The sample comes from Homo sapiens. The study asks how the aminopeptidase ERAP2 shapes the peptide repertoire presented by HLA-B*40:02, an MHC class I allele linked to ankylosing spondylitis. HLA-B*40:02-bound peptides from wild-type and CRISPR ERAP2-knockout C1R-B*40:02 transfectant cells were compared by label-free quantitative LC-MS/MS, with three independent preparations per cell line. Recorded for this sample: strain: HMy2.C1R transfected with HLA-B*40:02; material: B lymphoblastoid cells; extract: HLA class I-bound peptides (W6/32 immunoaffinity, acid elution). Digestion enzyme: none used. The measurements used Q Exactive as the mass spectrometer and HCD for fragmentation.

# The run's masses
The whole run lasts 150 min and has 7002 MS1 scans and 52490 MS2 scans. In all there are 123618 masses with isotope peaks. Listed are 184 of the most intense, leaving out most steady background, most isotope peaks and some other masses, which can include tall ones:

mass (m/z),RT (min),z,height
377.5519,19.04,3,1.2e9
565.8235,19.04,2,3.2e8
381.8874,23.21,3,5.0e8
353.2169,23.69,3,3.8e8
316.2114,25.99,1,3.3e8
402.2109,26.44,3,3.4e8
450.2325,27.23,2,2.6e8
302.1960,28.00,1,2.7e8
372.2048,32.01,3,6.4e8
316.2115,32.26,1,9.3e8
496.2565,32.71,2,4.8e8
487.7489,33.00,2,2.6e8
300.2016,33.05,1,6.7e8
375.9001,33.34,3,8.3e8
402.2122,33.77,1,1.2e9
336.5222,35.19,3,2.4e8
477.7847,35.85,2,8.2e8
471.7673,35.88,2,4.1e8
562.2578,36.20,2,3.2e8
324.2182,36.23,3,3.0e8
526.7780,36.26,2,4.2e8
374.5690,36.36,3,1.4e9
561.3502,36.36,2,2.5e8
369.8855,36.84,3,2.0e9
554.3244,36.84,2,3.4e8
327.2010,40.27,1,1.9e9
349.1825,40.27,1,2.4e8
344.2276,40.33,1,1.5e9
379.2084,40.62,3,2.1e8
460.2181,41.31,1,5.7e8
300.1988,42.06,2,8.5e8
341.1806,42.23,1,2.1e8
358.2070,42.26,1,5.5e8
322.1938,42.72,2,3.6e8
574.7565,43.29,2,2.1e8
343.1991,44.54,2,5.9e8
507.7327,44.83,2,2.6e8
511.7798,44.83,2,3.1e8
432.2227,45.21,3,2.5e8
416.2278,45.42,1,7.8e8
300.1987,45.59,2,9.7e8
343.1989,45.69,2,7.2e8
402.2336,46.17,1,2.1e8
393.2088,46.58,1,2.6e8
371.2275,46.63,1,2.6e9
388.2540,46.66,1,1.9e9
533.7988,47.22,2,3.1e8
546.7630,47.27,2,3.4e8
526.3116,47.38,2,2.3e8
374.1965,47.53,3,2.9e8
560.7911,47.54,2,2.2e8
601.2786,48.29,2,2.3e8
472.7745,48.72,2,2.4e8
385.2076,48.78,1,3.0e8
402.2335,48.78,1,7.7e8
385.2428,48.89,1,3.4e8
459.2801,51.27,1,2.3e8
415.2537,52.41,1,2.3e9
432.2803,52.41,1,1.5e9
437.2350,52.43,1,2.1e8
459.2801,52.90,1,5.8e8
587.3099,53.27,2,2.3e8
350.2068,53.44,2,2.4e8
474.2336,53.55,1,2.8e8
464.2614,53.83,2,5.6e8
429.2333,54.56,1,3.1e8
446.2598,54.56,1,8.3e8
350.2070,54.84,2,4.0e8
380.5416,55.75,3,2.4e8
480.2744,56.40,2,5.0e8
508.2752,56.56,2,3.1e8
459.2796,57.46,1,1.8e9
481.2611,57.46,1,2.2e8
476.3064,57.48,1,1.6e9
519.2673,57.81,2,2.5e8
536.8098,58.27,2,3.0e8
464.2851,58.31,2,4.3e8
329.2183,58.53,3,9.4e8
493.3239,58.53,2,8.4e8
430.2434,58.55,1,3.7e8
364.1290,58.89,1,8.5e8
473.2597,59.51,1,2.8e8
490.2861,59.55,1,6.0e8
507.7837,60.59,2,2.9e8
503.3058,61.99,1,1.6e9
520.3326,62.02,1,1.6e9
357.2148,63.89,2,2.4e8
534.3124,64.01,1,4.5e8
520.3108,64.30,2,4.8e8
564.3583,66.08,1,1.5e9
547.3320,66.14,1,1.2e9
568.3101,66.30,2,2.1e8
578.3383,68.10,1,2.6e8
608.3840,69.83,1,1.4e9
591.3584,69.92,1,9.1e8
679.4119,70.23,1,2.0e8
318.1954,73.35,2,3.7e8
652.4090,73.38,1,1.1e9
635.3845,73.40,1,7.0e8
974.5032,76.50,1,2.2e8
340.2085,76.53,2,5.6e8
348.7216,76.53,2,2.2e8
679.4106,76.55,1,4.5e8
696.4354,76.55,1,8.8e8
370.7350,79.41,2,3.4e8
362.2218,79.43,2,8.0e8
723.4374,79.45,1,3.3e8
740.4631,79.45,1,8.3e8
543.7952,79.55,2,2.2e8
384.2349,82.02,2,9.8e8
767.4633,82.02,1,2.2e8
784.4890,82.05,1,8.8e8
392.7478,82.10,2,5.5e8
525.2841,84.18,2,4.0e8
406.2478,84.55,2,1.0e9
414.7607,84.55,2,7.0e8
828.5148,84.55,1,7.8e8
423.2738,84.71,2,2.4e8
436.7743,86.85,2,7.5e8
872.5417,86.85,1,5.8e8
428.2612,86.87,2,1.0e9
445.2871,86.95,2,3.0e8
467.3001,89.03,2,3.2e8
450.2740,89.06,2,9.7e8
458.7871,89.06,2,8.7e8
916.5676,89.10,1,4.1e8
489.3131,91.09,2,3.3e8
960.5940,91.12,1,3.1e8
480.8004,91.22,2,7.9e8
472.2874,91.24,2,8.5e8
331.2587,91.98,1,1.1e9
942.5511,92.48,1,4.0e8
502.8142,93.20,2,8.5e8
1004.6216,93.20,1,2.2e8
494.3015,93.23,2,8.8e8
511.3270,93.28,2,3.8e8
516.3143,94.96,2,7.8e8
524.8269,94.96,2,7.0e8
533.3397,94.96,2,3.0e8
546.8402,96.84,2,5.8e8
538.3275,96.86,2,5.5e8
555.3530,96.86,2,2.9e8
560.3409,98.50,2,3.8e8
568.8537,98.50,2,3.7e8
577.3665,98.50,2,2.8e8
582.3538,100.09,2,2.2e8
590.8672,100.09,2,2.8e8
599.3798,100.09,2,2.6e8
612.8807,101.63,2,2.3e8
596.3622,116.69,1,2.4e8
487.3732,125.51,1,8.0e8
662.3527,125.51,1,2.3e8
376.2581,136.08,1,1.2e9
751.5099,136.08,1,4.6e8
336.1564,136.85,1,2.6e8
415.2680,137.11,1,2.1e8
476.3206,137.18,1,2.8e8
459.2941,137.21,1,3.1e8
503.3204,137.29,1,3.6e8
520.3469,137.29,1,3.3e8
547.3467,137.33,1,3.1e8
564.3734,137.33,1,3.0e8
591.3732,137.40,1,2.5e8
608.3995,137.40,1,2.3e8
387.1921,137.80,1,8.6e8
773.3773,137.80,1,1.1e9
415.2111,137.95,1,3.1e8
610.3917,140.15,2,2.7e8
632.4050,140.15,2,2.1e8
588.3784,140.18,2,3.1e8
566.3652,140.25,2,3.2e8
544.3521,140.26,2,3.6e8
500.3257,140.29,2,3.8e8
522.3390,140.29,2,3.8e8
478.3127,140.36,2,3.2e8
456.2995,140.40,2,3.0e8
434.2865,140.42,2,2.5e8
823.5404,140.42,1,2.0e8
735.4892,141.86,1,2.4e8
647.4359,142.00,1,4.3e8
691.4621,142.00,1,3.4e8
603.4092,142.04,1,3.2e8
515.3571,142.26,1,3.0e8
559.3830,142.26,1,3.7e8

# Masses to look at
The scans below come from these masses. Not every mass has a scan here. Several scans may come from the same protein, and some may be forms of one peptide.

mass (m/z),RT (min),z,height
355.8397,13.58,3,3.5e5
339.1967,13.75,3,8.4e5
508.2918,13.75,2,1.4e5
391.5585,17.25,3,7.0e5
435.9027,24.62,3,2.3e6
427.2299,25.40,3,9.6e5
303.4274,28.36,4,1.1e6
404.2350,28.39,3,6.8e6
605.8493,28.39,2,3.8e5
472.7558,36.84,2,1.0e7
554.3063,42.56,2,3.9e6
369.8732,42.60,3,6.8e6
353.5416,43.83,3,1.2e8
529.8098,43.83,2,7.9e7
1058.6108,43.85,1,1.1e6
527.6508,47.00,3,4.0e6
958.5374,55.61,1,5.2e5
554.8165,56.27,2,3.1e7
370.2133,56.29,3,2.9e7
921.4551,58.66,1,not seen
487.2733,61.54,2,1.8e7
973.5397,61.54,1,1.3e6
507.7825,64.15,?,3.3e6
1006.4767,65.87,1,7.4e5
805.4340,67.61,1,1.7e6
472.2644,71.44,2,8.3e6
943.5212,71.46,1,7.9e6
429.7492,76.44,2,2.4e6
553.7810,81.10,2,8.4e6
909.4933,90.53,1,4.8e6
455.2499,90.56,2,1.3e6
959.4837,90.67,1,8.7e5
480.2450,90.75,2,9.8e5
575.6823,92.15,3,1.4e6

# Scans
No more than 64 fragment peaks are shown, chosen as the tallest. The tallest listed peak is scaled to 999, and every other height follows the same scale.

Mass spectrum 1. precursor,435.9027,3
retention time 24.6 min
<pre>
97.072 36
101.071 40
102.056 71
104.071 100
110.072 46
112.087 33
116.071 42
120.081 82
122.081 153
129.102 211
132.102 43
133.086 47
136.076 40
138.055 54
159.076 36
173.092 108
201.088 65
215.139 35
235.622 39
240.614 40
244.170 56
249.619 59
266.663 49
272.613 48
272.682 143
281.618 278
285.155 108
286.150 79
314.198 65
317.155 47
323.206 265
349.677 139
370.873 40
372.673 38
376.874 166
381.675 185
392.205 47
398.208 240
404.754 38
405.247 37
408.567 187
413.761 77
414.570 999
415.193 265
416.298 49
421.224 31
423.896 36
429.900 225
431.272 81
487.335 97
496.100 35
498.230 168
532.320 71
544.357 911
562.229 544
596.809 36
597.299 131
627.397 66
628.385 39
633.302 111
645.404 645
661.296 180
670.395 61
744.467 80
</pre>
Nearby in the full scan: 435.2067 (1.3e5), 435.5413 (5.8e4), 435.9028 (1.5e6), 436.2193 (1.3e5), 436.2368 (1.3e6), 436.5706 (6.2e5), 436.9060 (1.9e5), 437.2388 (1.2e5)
Identified fragments:
132.102,y1 +L
416.298,y3 +KR
487.335,y4 +A
244.170,y4 2+
544.357,y5 +G
272.682,y5 2+
645.404,y6 +T
323.206,y6 2+
744.467,y7 +V
286.150,b2 +RE
415.193,b3 +E
562.229,b4 +M(ox)
281.618,b4 2+
661.296,b5 +V
381.675,b6 2+ +T
627.397,y6-H2O
314.198,y6-H2O 2+
498.230,b4-CH4SO
272.613,b4-H2O 2+
597.299,b5-CH4SO
372.673,b6-H2O 2+
633.302,a5
414.570,precursor-CH4SO 3+
429.900,precursor-H2O 3+
159.076,TG internal
102.056,E immonium
112.087,R-NH3 immonium
Peptide candidates:
#1 REEM(ox)VTGAKRL 99%

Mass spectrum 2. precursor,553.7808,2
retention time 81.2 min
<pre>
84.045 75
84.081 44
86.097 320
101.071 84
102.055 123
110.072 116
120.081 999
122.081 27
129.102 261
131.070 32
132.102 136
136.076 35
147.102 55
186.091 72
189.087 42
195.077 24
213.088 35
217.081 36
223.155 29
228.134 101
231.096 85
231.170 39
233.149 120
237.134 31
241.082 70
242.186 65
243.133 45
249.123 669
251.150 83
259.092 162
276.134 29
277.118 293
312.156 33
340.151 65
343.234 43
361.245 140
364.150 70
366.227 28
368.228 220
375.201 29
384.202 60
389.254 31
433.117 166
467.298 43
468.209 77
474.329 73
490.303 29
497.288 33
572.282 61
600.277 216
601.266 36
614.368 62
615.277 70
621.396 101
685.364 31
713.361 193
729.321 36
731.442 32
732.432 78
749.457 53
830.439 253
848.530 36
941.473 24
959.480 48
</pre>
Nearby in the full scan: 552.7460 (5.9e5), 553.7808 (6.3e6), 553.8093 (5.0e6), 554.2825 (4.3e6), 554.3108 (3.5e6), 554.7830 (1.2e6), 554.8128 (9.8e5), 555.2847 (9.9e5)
Identified fragments:
231.170,y2 +IV
368.228,y3 +H
467.298,y4 +V
614.368,y5 +F
830.439,y7 +SE
959.480,y8 +E
277.118,b2 +FE
364.150,b3 +S
941.473,y8-H2O
249.123,a2
189.087,ES-CO internal
217.081,ES internal
223.155,HI-CO internal
237.134,VH internal
251.150,HI internal
384.202,FVH internal
497.288,FVHI internal
84.045,E-H2O immonium
86.097,L/I immonium
102.055,E immonium
110.072,H immonium
120.081,F immonium
Peptide candidates:
#1 FESEFVHIV 99%
Looks chimeric with: EEVQFLKTL, 2+, precursor 553.81. Ions: y1 132.102, y2 233.149, b2 259.092, y3 361.245, y4 474.329, y5 621.396, y6 749.457

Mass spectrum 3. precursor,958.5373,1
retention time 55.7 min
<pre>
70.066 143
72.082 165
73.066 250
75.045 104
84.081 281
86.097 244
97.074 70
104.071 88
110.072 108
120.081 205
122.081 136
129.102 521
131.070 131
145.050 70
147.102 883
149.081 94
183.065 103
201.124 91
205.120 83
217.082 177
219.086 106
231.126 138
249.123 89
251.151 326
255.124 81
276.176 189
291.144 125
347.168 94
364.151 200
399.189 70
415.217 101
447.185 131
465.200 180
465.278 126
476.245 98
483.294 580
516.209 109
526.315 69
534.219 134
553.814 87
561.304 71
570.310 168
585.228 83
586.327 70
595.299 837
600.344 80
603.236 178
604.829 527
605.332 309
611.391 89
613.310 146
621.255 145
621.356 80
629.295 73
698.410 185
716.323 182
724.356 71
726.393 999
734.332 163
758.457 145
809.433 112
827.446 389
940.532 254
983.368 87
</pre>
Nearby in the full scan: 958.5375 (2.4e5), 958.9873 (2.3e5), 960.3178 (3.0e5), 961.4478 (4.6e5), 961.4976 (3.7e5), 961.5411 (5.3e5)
Identified fragments:
483.294,y4
611.391,y5 +K
758.457,y6 +F
476.245,b4
613.310,b5 +H
726.393,b6 +L
827.446,b7 +T
465.278,y4-H2O
595.299,b5-H2O
809.433,b7-H2O
940.532,precursor-H2O
526.315,FKHL internal
84.081,K-NH3 immonium
86.097,L/I immonium
110.072,H immonium
120.081,F immonium
Peptide candidates:
#1 AEFKHLTL 99%

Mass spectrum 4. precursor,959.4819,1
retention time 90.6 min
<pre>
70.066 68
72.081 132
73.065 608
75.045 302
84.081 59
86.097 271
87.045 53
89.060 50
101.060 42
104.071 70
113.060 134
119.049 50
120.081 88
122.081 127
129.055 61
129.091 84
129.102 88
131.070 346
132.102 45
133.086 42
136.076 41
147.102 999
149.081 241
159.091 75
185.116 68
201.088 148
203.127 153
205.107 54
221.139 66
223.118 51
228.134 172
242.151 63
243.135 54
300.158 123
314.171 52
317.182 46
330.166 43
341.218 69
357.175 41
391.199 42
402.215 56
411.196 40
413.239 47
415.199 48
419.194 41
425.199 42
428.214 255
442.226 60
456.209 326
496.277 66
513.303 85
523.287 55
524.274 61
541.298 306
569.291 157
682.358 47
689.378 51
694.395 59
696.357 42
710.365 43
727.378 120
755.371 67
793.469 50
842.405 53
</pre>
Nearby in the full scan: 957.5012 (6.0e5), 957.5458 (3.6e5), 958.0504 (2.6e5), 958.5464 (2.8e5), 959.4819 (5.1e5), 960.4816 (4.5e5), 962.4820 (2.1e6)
Identified fragments:
419.194,y3 +WDV
201.088,b2 +AE
300.158,b3 +V
428.214,b4 +Q
541.298,b5 +L
727.378,b6 +W
842.405,b7 +D
523.287,b5-H2O
524.274,b5-NH3
513.303,a5
341.218,VQL internal
357.175,EVQ internal
415.199,LWD internal
72.081,V immonium
86.097,L/I immonium
159.091,W immonium
Peptide candidates:
#1 AEVQLWDV 99%

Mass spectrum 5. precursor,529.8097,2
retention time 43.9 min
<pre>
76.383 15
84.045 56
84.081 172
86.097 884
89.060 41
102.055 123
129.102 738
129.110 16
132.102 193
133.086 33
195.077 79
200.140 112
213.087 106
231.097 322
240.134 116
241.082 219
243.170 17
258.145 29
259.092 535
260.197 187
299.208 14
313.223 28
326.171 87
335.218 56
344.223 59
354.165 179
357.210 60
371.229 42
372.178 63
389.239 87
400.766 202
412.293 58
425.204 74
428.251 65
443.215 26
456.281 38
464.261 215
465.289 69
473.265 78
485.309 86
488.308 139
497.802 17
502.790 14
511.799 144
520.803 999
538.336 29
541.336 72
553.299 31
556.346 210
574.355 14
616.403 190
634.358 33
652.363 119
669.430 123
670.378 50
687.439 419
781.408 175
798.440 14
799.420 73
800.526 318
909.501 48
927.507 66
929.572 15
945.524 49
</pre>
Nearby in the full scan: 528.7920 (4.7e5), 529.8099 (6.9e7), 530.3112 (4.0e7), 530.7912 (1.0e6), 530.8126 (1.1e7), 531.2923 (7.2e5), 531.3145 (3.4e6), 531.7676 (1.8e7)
Identified fragments:
132.102,y1 +L
260.197,y2 +K
389.239,y3 +E
488.308,y4 +V
616.403,y5 +K
687.439,y6 +A
344.223,y6 2+
800.526,y7 +I
400.766,y7 2+
929.572,y8 +E
465.289,y8 2+
259.092,b2 +EE
372.178,b3 +I
443.215,b4 +A
670.378,b6 +KV
799.420,b7 +E
927.507,b8 +K
464.261,b8 2+
243.170,y2-NH3
371.229,y3-H2O
669.430,y6-H2O
335.218,y6-H2O 2+
456.281,y8-H2O 2+
241.082,b2-H2O
354.165,b3-H2O
425.204,b4-H2O
553.299,b5-H2O
652.363,b6-H2O
781.408,b7-H2O
909.501,b8-H2O
102.055,a1
231.097,a2
520.803,precursor-H2O 2+
200.140,AK internal
240.134,EK-H2O internal
258.145,EK internal
299.208,AKV internal
313.223,IAK internal
357.210,KVE internal
412.293,IAKV internal
428.251,AKVE internal
485.309,KVEK internal
84.045,E-H2O immonium
84.081,K-NH3 immonium
86.097,L/I immonium
Peptide candidates:
#1 EEIAKVEKL 99%

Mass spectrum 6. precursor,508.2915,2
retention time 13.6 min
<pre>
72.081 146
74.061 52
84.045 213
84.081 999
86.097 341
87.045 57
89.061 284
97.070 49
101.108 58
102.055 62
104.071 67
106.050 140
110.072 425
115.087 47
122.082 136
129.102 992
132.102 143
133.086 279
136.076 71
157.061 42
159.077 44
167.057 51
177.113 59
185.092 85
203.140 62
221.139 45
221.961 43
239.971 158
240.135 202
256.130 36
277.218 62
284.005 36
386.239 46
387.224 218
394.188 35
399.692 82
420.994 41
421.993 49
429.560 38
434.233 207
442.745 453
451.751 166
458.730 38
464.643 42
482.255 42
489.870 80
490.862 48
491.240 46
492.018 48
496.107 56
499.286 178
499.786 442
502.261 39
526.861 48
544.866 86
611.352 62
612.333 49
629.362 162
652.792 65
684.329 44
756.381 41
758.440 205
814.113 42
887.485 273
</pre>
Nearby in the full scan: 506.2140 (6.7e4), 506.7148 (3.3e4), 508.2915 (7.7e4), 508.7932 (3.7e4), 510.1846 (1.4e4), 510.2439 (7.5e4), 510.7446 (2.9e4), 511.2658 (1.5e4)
Identified fragments:
132.102,y1 +L
203.140,y2 +A
387.224,y4 +PS
758.440,y7 +KKD
887.485,y8 +E
386.239,b3 +KEK
629.362,b5 +KD
442.745,b8 2+ +PSA
240.135,b2-H2O
611.352,b5-H2O
612.333,b5-NH3
434.233,b8-NH3 2+
101.108,a1
499.286,precursor-H2O 2+
256.130,PSA internal
84.045,E-H2O immonium
84.081,K-NH3 immonium
86.097,L/I immonium
102.055,E immonium
Peptide candidates:
#1 KEKKDPSAL 99%

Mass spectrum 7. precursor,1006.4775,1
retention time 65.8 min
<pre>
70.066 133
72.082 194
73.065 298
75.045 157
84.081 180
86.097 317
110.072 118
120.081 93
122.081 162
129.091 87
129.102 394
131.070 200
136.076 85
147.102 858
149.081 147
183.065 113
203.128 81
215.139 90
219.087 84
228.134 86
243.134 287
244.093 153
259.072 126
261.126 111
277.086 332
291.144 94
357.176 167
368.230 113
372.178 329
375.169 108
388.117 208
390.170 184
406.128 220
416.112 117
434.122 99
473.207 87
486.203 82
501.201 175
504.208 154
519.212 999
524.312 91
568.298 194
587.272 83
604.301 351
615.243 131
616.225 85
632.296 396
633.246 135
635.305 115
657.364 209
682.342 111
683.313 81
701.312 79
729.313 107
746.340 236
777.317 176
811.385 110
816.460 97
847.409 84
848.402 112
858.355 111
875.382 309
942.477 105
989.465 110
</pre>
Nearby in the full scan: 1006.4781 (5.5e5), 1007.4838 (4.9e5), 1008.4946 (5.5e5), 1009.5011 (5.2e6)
Identified fragments:
635.305,y5
243.134,b2 +LE
372.178,b3 +E
519.212,b4 +M(ox)
632.296,b5 +I
746.340,b6 +N
875.382,b7 +E
357.176,y3-H2O
501.201,b4-H2O
568.298,b5-CH4SO
682.342,b6-CH4SO
729.313,b6-NH3
811.385,b7-CH4SO
858.355,b7-NH3
215.139,a2
604.301,a5
942.477,precursor-CH4SO
375.169,M(ox)IN internal
388.117,EEM(ox)-H2O internal
390.170,EM(ox)I internal
406.128,EEM(ox) internal
86.097,L/I immonium
Peptide candidates:
#1 LEEM(ox)INEL 99%

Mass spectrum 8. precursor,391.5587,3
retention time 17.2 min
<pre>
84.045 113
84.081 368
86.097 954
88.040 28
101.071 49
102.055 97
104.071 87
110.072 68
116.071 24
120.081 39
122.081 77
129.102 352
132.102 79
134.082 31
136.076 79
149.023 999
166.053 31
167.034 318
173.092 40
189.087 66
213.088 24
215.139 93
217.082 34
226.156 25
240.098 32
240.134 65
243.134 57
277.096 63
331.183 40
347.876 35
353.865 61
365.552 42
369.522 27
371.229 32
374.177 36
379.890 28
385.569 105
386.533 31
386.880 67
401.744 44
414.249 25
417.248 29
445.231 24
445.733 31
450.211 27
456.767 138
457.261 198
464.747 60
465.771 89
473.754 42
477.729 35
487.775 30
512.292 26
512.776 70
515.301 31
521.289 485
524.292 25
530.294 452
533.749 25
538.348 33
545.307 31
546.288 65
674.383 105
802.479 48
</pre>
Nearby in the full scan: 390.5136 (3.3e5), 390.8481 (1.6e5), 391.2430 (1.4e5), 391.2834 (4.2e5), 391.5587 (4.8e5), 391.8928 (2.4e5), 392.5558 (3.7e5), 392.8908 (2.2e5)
Identified fragments:
132.102,y1 +L
417.248,y3 +RE
546.288,y4 +E
674.383,y5 +K
802.479,y6 +K
401.744,y6 2+
465.771,y7 2+ +Q
530.294,y8 2+ +E
353.865,y8 3+
243.134,b2 +IE
456.767,b7 2+
521.289,b8 2+ +E
457.261,y7-NH3 2+
512.776,b8-NH3 2+
215.139,a2
414.249,KER internal
84.045,E-H2O immonium
84.081,K-NH3 immonium
86.097,L/I immonium
101.071,Q immonium
102.055,E immonium
Peptide candidates:
#1 IEQKKEREL 99%

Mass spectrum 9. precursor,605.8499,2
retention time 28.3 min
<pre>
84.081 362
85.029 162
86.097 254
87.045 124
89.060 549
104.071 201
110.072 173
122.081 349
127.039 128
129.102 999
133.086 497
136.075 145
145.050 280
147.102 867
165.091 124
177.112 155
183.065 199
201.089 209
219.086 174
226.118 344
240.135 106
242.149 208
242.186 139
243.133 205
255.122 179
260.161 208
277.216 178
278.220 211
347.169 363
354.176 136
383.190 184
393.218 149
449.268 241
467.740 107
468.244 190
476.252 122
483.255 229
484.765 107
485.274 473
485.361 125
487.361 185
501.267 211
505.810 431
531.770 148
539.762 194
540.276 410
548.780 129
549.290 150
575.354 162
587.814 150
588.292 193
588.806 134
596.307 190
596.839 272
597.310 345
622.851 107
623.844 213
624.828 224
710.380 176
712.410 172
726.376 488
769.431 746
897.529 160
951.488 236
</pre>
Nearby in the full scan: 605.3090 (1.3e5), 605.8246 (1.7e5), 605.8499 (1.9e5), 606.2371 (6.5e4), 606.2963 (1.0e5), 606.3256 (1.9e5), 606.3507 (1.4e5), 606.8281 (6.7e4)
Identified fragments:
575.354,y5
712.410,y6 +H
769.431,y7 +G
897.529,y8 +K
449.268,y8 2+
505.810,y9 2+ +L
201.089,b2 +AE
596.839,precursor-H2O 2+
84.081,K-NH3 immonium
86.097,L/I immonium
110.072,H immonium
Peptide candidates:
#1 AELKGHTSRVL 99%

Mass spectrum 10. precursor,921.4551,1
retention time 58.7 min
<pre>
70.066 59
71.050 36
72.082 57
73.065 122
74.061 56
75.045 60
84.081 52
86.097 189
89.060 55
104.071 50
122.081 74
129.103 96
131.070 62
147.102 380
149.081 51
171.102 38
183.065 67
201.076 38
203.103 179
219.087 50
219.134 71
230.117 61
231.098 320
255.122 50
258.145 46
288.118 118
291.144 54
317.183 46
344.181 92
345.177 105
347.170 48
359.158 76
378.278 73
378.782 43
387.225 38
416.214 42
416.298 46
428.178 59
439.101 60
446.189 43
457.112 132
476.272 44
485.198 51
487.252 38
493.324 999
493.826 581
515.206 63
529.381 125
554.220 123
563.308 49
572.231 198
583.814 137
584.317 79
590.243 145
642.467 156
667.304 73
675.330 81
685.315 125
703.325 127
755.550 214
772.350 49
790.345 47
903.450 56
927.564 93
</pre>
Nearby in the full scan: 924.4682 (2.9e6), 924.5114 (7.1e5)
Identified fragments:
219.134,y2 +SL
476.272,y5 +SGI
563.308,y6 +S
288.118,b3 +SEA
359.158,b4 +A
446.189,b5 +S
590.243,b7 +SG
703.325,b8 +I
428.178,b5-H2O
515.206,b6-H2O
572.231,b7-H2O
685.315,b8-H2O
772.350,b9-H2O
675.330,a8
903.450,precursor-H2O
258.145,SGI internal
345.177,SSGI internal
86.097,L/I immonium
Peptide candidates:
#1 SEAASSGISL 99%

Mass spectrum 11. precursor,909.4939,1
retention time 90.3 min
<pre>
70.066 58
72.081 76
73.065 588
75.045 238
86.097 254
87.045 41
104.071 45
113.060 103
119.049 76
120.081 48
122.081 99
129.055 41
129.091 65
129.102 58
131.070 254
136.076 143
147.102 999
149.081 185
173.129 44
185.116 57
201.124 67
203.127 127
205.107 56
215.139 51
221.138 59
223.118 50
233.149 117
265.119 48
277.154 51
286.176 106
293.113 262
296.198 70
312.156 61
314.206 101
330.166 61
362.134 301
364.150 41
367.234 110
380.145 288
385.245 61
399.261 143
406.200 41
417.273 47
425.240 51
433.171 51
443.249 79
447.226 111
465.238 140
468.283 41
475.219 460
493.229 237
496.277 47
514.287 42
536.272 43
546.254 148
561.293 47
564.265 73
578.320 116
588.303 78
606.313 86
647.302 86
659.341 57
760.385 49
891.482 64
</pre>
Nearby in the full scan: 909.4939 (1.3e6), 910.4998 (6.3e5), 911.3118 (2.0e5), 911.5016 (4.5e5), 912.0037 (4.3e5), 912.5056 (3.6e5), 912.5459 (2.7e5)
Identified fragments:
233.149,y2 +TL
417.273,y4 +IA
293.113,b2 +YE
380.145,b3 +S
493.229,b4 +I
606.313,b5 +I
215.139,y2-H2O
286.176,y3-H2O
399.261,y4-H2O
475.219,b4-H2O
588.303,b5-H2O
659.341,b6-H2O
760.385,b7-H2O
265.119,a2
465.238,a4
578.320,a5
891.482,precursor-H2O
296.198,SII-H2O internal
312.156,ESI-H2O internal
314.206,SII internal
330.166,ESI internal
385.245,SIIA internal
443.249,ESII internal
86.097,L/I immonium
136.076,Y immonium
Peptide candidates:
#1 YESIIATL 98%

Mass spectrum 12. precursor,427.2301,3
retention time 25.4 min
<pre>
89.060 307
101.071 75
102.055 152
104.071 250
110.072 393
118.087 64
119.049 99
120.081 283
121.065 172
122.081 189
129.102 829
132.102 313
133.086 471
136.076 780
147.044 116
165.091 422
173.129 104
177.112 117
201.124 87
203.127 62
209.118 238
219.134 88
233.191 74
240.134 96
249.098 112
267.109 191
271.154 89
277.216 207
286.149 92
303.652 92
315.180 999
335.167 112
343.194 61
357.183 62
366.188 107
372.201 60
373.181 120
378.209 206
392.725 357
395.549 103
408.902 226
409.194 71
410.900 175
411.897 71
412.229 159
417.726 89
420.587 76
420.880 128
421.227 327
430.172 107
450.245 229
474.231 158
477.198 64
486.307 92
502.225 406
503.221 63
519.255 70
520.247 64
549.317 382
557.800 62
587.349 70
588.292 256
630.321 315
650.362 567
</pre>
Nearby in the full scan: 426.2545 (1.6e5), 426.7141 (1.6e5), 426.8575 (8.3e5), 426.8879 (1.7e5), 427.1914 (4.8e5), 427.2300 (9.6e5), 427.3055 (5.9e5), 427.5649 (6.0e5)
Identified fragments:
450.245,y3 +RQF
549.317,y4 +V
650.362,y5 +T
286.149,b2 +RE
373.181,b3 +S
502.225,b4 +E
630.321,b5 +K
366.188,b6 2+ +T
557.800,b9 2+ +VRQ
357.183,b6-H2O 2+
474.231,a4
421.227,precursor-H2O 3+
101.071,Q immonium
102.055,E immonium
120.081,F immonium
Peptide candidates:
#1 RESEKTVRQF 99%

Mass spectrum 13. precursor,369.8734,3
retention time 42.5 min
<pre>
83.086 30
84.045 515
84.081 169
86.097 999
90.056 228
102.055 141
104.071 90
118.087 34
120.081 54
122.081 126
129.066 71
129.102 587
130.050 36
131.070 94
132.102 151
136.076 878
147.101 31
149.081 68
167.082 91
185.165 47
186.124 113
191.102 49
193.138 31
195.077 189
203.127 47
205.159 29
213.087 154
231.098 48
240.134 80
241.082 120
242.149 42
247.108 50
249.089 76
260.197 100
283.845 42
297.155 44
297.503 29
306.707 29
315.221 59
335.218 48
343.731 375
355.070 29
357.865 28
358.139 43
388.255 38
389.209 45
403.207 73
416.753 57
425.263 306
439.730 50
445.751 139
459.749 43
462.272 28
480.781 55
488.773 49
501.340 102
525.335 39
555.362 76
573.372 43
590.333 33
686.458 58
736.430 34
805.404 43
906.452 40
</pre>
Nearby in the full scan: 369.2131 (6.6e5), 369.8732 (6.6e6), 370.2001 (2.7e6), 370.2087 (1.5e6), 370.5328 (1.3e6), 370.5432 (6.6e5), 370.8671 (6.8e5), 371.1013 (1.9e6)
Identified fragments:
132.102,y1 +I
260.197,y2 +K
388.255,y3 +Q
501.340,y4 +L
315.221,y5 2+ +K
686.458,y6 +G
343.731,y6 2+
425.263,y7 2+ +Y
283.845,y7 3+
306.707,y5-NH3 2+
335.218,y6-NH3 2+
416.753,y7-NH3 2+
480.781,y8-H2O 2+
241.082,b2-H2O
102.055,a1
231.098,a2
186.124,GK internal
242.149,LQ internal
462.272,YGKL internal
84.045,E-H2O immonium
84.081,K-NH3 immonium
86.097,L/I immonium
136.076,Y immonium
Peptide candidates:
#1 EEYGKLQKI 99%

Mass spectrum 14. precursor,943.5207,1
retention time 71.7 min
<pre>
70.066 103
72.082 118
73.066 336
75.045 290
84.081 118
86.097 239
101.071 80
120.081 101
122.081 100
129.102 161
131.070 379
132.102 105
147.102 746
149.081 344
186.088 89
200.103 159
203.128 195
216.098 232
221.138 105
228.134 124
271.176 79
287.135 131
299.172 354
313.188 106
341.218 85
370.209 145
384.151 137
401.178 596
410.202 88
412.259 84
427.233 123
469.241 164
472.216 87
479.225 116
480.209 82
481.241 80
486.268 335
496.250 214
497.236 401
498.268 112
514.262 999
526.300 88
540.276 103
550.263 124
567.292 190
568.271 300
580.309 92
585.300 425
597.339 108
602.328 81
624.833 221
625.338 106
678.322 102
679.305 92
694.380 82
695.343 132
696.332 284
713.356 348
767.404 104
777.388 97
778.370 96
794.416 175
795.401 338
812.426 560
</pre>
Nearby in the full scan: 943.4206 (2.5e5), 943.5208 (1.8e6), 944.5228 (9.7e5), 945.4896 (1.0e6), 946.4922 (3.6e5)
Identified fragments:
132.102,y1 +L
216.098,b2 +SQ
287.135,b3 +A
401.178,b4 +N
514.262,b5 +I
585.300,b6 +A
713.356,b7 +Q
812.426,b8 +V
341.218,y3-H2O
412.259,y4-H2O
384.151,b4-NH3
496.250,b5-H2O
497.236,b5-NH3
567.292,b6-H2O
568.271,b6-NH3
695.343,b7-H2O
696.332,b7-NH3
794.416,b8-H2O
795.401,b8-NH3
486.268,a5
186.088,AN internal
200.103,QA internal
228.134,NI internal
299.172,ANI internal
313.188,IAQ internal
370.209,ANIA internal
427.233,QANI internal
72.082,V immonium
86.097,L/I immonium
101.071,Q immonium
Peptide candidates:
#1 SQANIAQVL 98%

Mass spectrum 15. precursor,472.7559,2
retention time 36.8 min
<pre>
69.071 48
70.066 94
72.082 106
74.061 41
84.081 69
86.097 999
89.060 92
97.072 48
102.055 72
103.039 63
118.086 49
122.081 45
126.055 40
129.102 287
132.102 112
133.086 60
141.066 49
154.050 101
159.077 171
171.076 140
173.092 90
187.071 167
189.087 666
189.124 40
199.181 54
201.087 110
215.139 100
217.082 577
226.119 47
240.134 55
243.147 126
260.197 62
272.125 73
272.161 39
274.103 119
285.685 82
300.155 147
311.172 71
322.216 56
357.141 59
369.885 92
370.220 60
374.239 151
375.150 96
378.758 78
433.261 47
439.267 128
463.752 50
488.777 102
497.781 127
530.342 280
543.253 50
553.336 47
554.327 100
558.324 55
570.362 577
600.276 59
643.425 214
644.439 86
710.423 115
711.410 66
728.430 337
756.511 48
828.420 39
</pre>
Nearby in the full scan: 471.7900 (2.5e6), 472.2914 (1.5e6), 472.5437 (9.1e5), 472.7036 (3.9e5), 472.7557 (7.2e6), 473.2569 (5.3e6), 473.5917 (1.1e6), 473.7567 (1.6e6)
Identified fragments:
132.102,y1 +L
260.197,y2 +K
374.239,y3 +N
570.362,y5 +PV
285.685,y5 2+
728.430,y7 +GT
217.082,b2 +SE
274.103,b3 +G
375.150,b4 +T
553.336,y5-NH3
710.423,y7-H2O
711.410,y7-NH3
357.141,b4-H2O
189.087,a2
463.752,precursor-H2O 2+
141.066,GT-H2O internal
159.077,GT internal
187.071,EG internal
243.147,NK internal
311.172,PVN internal
439.267,PVNK internal
70.066,P immonium
72.082,V immonium
74.061,T immonium
84.081,K-NH3 immonium
86.097,L/I immonium
102.055,E immonium
Peptide candidates:
#1 SEGTPVNKL 99%

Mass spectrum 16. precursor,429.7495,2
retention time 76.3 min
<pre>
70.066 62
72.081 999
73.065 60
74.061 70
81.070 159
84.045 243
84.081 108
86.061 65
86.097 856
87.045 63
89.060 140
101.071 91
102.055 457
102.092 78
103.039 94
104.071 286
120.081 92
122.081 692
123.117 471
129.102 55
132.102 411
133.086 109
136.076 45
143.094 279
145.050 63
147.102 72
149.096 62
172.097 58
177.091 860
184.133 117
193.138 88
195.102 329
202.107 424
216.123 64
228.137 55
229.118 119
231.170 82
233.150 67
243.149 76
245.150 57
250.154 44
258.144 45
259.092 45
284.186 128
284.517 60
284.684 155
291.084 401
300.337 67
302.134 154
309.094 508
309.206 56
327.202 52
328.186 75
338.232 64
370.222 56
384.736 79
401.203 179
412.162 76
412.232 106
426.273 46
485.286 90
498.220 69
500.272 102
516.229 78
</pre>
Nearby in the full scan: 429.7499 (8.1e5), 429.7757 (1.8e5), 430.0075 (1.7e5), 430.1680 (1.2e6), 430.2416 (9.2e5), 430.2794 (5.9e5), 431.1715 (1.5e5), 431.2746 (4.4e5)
Identified fragments: nothing assigned
Peptide candidates: not identified

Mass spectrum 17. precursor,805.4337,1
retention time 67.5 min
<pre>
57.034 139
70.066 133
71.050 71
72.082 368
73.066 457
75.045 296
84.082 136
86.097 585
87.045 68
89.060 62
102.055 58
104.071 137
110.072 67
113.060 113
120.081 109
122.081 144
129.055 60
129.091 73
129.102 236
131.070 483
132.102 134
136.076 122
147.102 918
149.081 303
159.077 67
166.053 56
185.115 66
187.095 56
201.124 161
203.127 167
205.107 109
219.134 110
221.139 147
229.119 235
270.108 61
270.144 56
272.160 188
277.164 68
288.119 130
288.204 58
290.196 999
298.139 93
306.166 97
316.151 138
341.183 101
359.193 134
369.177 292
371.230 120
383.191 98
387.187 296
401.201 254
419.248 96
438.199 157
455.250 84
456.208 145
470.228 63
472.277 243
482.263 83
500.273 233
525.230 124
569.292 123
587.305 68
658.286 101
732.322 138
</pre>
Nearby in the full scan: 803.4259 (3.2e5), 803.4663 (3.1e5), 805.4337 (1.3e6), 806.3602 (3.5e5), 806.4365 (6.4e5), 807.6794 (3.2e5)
Identified fragments:
132.102,y1 +L
219.134,y2 +S
306.166,y3 +S
419.248,y4 +L
229.119,b2 +VE
316.151,b3 +S
387.187,b4 +A
500.273,b5 +L
587.305,b6 +S
472.277,y5-H2O
369.177,b4-H2O
482.263,b5-H2O
569.292,b6-H2O
201.124,a2
359.193,a4
270.108,ESA-H2O internal
272.160,SAL internal
288.119,ESA internal
401.201,ESAL internal
72.082,V immonium
86.097,L/I immonium
102.055,E immonium
Peptide candidates:
#1 VESALSSL 45%
#2 VESAISSL 45%
#3 SAEVLSSL 5%

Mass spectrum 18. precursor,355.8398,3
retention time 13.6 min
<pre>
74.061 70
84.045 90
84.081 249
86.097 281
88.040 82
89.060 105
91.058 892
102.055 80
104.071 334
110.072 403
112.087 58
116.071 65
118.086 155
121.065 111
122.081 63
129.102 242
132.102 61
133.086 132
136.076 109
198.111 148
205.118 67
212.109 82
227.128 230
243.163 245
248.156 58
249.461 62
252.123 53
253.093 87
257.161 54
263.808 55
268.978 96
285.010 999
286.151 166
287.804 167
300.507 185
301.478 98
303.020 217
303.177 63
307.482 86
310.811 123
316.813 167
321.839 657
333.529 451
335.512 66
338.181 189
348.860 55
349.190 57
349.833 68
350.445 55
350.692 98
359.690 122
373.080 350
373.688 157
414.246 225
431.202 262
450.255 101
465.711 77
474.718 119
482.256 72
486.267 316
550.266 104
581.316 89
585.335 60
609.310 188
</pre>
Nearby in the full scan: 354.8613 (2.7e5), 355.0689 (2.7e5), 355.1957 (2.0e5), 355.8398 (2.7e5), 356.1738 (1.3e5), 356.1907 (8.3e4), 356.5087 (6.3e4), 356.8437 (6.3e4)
Identified fragments:
118.086,y1 +V
205.118,y2 +S
286.151,b2 +RE
212.109,b3 2+ +H
609.310,b5 +SV
373.688,b6 2+ +H
431.202,b7 2+ +D
474.718,b8 2+ +S
465.711,b8-H2O 2+
581.316,a5
84.045,E-H2O immonium
88.040,D immonium
102.055,E immonium
110.072,H immonium
112.087,R-NH3 immonium
Peptide candidates:
#1 REHSVHDSV 99%

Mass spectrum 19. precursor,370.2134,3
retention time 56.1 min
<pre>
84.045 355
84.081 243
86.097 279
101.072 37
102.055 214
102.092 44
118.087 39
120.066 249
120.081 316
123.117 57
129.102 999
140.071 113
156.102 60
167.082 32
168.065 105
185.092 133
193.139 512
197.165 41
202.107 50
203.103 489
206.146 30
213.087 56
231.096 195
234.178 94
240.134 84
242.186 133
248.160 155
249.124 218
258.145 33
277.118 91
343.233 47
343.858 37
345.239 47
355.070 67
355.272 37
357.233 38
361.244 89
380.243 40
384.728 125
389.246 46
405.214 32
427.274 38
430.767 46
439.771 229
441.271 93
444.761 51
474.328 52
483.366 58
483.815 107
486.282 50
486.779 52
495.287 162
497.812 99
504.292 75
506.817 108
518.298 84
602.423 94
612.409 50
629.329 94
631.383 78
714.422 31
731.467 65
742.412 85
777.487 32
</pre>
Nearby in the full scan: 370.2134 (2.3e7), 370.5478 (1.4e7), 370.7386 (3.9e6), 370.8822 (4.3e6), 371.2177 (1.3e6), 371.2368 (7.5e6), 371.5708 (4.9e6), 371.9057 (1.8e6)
Identified fragments:
120.066,y1 +T
248.160,y2 +K
361.244,y3 +L
474.328,y4 +I
602.423,y5 +K
731.467,y6 +E
439.771,y7 2+ +F
504.292,y8 2+ +E
231.096,b2 +TE
495.287,b8 2+
102.055,y1-H2O
343.233,y3-H2O
357.233,y6-H2O 2+
430.767,y7-H2O 2+
213.087,b2-H2O
486.282,b8-H2O 2+
203.103,a2
355.272,KIL internal
405.214,FEK internal
483.366,KILK internal
518.298,FEKI internal
84.045,E-H2O immonium
84.081,K-NH3 immonium
86.097,L/I immonium
120.081,F immonium
486.779,b8-H2O 2+ M+1
Peptide candidates:
#1 TEFEKILKT 99%

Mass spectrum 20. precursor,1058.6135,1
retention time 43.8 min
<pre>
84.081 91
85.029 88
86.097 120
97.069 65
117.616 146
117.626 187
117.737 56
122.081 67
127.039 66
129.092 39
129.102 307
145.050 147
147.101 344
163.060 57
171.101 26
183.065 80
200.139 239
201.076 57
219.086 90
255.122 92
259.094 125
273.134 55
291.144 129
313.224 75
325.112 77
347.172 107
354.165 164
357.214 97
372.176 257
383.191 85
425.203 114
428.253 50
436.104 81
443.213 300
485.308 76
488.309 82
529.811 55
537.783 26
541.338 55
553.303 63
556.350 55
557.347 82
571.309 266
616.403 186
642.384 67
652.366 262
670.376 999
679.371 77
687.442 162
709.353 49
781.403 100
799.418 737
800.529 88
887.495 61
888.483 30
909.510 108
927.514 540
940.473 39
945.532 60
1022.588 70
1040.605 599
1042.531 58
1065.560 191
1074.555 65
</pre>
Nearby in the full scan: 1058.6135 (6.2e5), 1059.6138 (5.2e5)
The same neutral mass as scan 5, in a different charge state and at about the same time. Recurring here: that scan's b4, b6, b7, b8, y4, y5, y6 and y7.
Identified fragments:
488.309,y4
616.403,y5 +K
687.442,y6 +A
800.529,y7 +I
259.094,b2 +EE
372.176,b3 +I
443.213,b4 +A
571.309,b5 +K
670.376,b6 +V
799.418,b7 +E
927.514,b8 +K
425.203,b4-H2O
553.303,b5-H2O
652.366,b6-H2O
781.403,b7-H2O
909.510,b8-H2O
642.384,a6
1040.605,precursor-H2O
200.139,AK internal
313.224,IAK internal
357.214,KVE internal
428.253,AKVE internal
485.308,KVEK internal
84.081,K-NH3 immonium
86.097,L/I immonium
Peptide candidates:
#1 EEIAKVEKL 99%

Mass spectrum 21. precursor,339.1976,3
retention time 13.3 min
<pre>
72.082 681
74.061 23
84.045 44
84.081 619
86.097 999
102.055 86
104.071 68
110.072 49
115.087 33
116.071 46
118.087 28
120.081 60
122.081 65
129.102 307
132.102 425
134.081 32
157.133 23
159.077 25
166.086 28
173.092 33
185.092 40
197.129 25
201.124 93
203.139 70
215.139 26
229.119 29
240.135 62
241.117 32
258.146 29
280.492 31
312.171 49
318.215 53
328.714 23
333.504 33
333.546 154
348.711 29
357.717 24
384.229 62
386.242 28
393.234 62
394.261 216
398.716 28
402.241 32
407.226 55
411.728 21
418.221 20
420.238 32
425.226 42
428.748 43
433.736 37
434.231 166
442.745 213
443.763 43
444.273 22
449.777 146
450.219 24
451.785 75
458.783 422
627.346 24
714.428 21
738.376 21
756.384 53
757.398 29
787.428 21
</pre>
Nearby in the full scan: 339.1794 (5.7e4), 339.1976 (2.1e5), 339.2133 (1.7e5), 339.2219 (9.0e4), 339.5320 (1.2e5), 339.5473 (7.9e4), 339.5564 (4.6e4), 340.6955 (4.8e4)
The same neutral mass as scan 6, at another charge and at about the same time. The peaks in common include scan 6's b3, b8 2+, y1 and y2.
Identified fragments:
132.102,y1 +L
203.139,y2 +A
258.146,b2 +KE
386.242,b3 +K
407.226,b7 2+
442.745,b8 2+ +A
240.135,b2-H2O
241.117,b2-NH3
398.716,b7-NH3 2+
433.736,b8-H2O 2+
434.231,b8-NH3 2+
84.045,E-H2O immonium
84.081,K-NH3 immonium
86.097,L/I immonium
102.055,E immonium
Peptide candidates:
#1 KEKKDPSAL 95%

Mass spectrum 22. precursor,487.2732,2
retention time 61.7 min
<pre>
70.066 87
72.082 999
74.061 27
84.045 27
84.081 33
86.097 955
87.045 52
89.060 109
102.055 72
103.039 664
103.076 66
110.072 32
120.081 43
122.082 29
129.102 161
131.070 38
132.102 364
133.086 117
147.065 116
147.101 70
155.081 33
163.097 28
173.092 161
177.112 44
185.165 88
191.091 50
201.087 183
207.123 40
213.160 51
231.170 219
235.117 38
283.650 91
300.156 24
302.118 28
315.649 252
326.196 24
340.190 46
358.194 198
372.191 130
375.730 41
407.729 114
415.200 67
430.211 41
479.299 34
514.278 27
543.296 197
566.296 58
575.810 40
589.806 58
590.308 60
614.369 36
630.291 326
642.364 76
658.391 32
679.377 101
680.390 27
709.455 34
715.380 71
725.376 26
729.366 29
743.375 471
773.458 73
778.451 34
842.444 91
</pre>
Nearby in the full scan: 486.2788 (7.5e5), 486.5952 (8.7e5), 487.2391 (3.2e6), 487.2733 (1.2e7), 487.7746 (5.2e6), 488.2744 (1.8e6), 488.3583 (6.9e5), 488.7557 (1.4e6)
Identified fragments:
132.102,y1 +L
231.170,y2 +V
773.458,y7
201.087,b2 +AE
630.291,b6
315.649,b6 2+
743.375,b7 +I
372.191,b7 2+
842.444,b8 +V
213.160,y2-H2O
709.455,y7-CH4SO
566.296,b6-CH4SO
679.377,b7-CH4SO
173.092,a2
715.380,a7
155.081,GP internal
302.118,GPM(ox) internal
415.200,GPM(ox)I internal
430.211,KGPM(ox) internal
70.066,P immonium
72.082,V immonium
84.045,E-H2O immonium
84.081,K-NH3 immonium
86.097,L/I immonium
102.055,E immonium
Peptide candidates:
#1 AEKGPM(ox)IVL 99%

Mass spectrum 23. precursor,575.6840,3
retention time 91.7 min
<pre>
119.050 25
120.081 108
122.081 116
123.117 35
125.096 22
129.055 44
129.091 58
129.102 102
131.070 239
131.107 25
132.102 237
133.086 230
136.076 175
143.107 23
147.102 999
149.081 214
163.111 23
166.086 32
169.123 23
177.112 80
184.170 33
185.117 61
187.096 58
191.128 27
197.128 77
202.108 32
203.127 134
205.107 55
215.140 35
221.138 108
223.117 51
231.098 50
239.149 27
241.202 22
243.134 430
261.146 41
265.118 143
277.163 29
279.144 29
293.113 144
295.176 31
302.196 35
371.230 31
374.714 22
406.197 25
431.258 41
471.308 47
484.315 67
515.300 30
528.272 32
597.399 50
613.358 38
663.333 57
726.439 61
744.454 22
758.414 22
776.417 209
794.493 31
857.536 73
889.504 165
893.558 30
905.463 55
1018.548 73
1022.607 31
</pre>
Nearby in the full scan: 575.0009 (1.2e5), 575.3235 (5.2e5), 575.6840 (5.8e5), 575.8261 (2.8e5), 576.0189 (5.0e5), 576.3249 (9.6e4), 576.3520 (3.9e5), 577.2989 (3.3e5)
Identified fragments: nothing assigned
Peptide candidates: no reliable match

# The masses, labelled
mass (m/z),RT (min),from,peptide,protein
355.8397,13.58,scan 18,REHSVHDSV,SENP1
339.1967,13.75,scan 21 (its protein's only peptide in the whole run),KEKKDPSAL,FCF1 (rests on one peptide)
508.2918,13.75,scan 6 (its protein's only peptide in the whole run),KEKKDPSAL,FCF1 (rests on one peptide)
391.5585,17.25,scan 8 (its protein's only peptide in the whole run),IEQKKEREL,SFI1 (rests on one peptide)
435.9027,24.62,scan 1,REEM(ox)VTGAKRL,SYVN1
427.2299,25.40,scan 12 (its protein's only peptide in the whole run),RESEKTVRQF,CEP63 (rests on one peptide)
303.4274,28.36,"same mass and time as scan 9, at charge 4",AELKGHTSRVL,CDC20
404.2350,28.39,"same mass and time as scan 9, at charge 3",AELKGHTSRVL,CDC20
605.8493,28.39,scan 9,AELKGHTSRVL,CDC20
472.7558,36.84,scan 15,SEGTPVNKL,FRMD8
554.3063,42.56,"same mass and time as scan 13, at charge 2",EEYGKLQKI,COPS2
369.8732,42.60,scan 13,EEYGKLQKI,COPS2
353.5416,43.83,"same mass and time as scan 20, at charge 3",EEIAKVEKL,TMED10
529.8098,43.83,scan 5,EEIAKVEKL,TMED10
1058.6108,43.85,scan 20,EEIAKVEKL,TMED10
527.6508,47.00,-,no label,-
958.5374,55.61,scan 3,AEFKHLTL,STAT3
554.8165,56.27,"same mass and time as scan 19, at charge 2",TEFEKILKT,COPS2
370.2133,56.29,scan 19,TEFEKILKT,COPS2
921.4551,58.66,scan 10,SEAASSGISL,SBNO1
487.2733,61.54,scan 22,AEKGPM(ox)IVL,CDC6
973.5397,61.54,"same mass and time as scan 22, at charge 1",AEKGPM(ox)IVL,CDC6
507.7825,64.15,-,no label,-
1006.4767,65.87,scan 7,LEEM(ox)INEL,TMED2
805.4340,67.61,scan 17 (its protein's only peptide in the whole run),VESALSSL (I or L uncertain),NSMCE2 (or a close relative) (rests on one peptide)
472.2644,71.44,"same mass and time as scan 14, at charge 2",SQANIAQVL,AP2B1 (or a close relative)
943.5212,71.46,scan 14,SQANIAQVL,AP2B1 (or a close relative)
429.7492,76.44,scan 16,no label,-
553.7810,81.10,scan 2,FESEFVHIV,ATP9A
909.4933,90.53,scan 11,YESIIATL,AP2B1
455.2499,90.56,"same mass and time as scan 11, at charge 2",YESIIATL,AP2B1
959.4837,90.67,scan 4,AEVQLWDV,CDC20
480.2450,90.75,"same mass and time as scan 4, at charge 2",AEVQLWDV,CDC20
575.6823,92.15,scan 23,no label,-

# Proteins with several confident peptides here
- Scans 4 and 9: 2 peptides of Cell division cycle protein 20 homolog (CDC20, Q12834). These scans cover residues 248-255 and 437-447 of its 499 residues.
- Scans 11 and 14: 2 peptides of AP-2 complex subunit beta (AP2B1, P63010). These scans cover residues 347-355 and 425-432 of its 937 residues. 1 of the peptides could also come from a close relative.
- Scans 13 and 19: 2 peptides of COP9 signalosome complex subunit 2 (COPS2, P61201). These scans cover residues 163-171 and 324-332 of its 443 residues.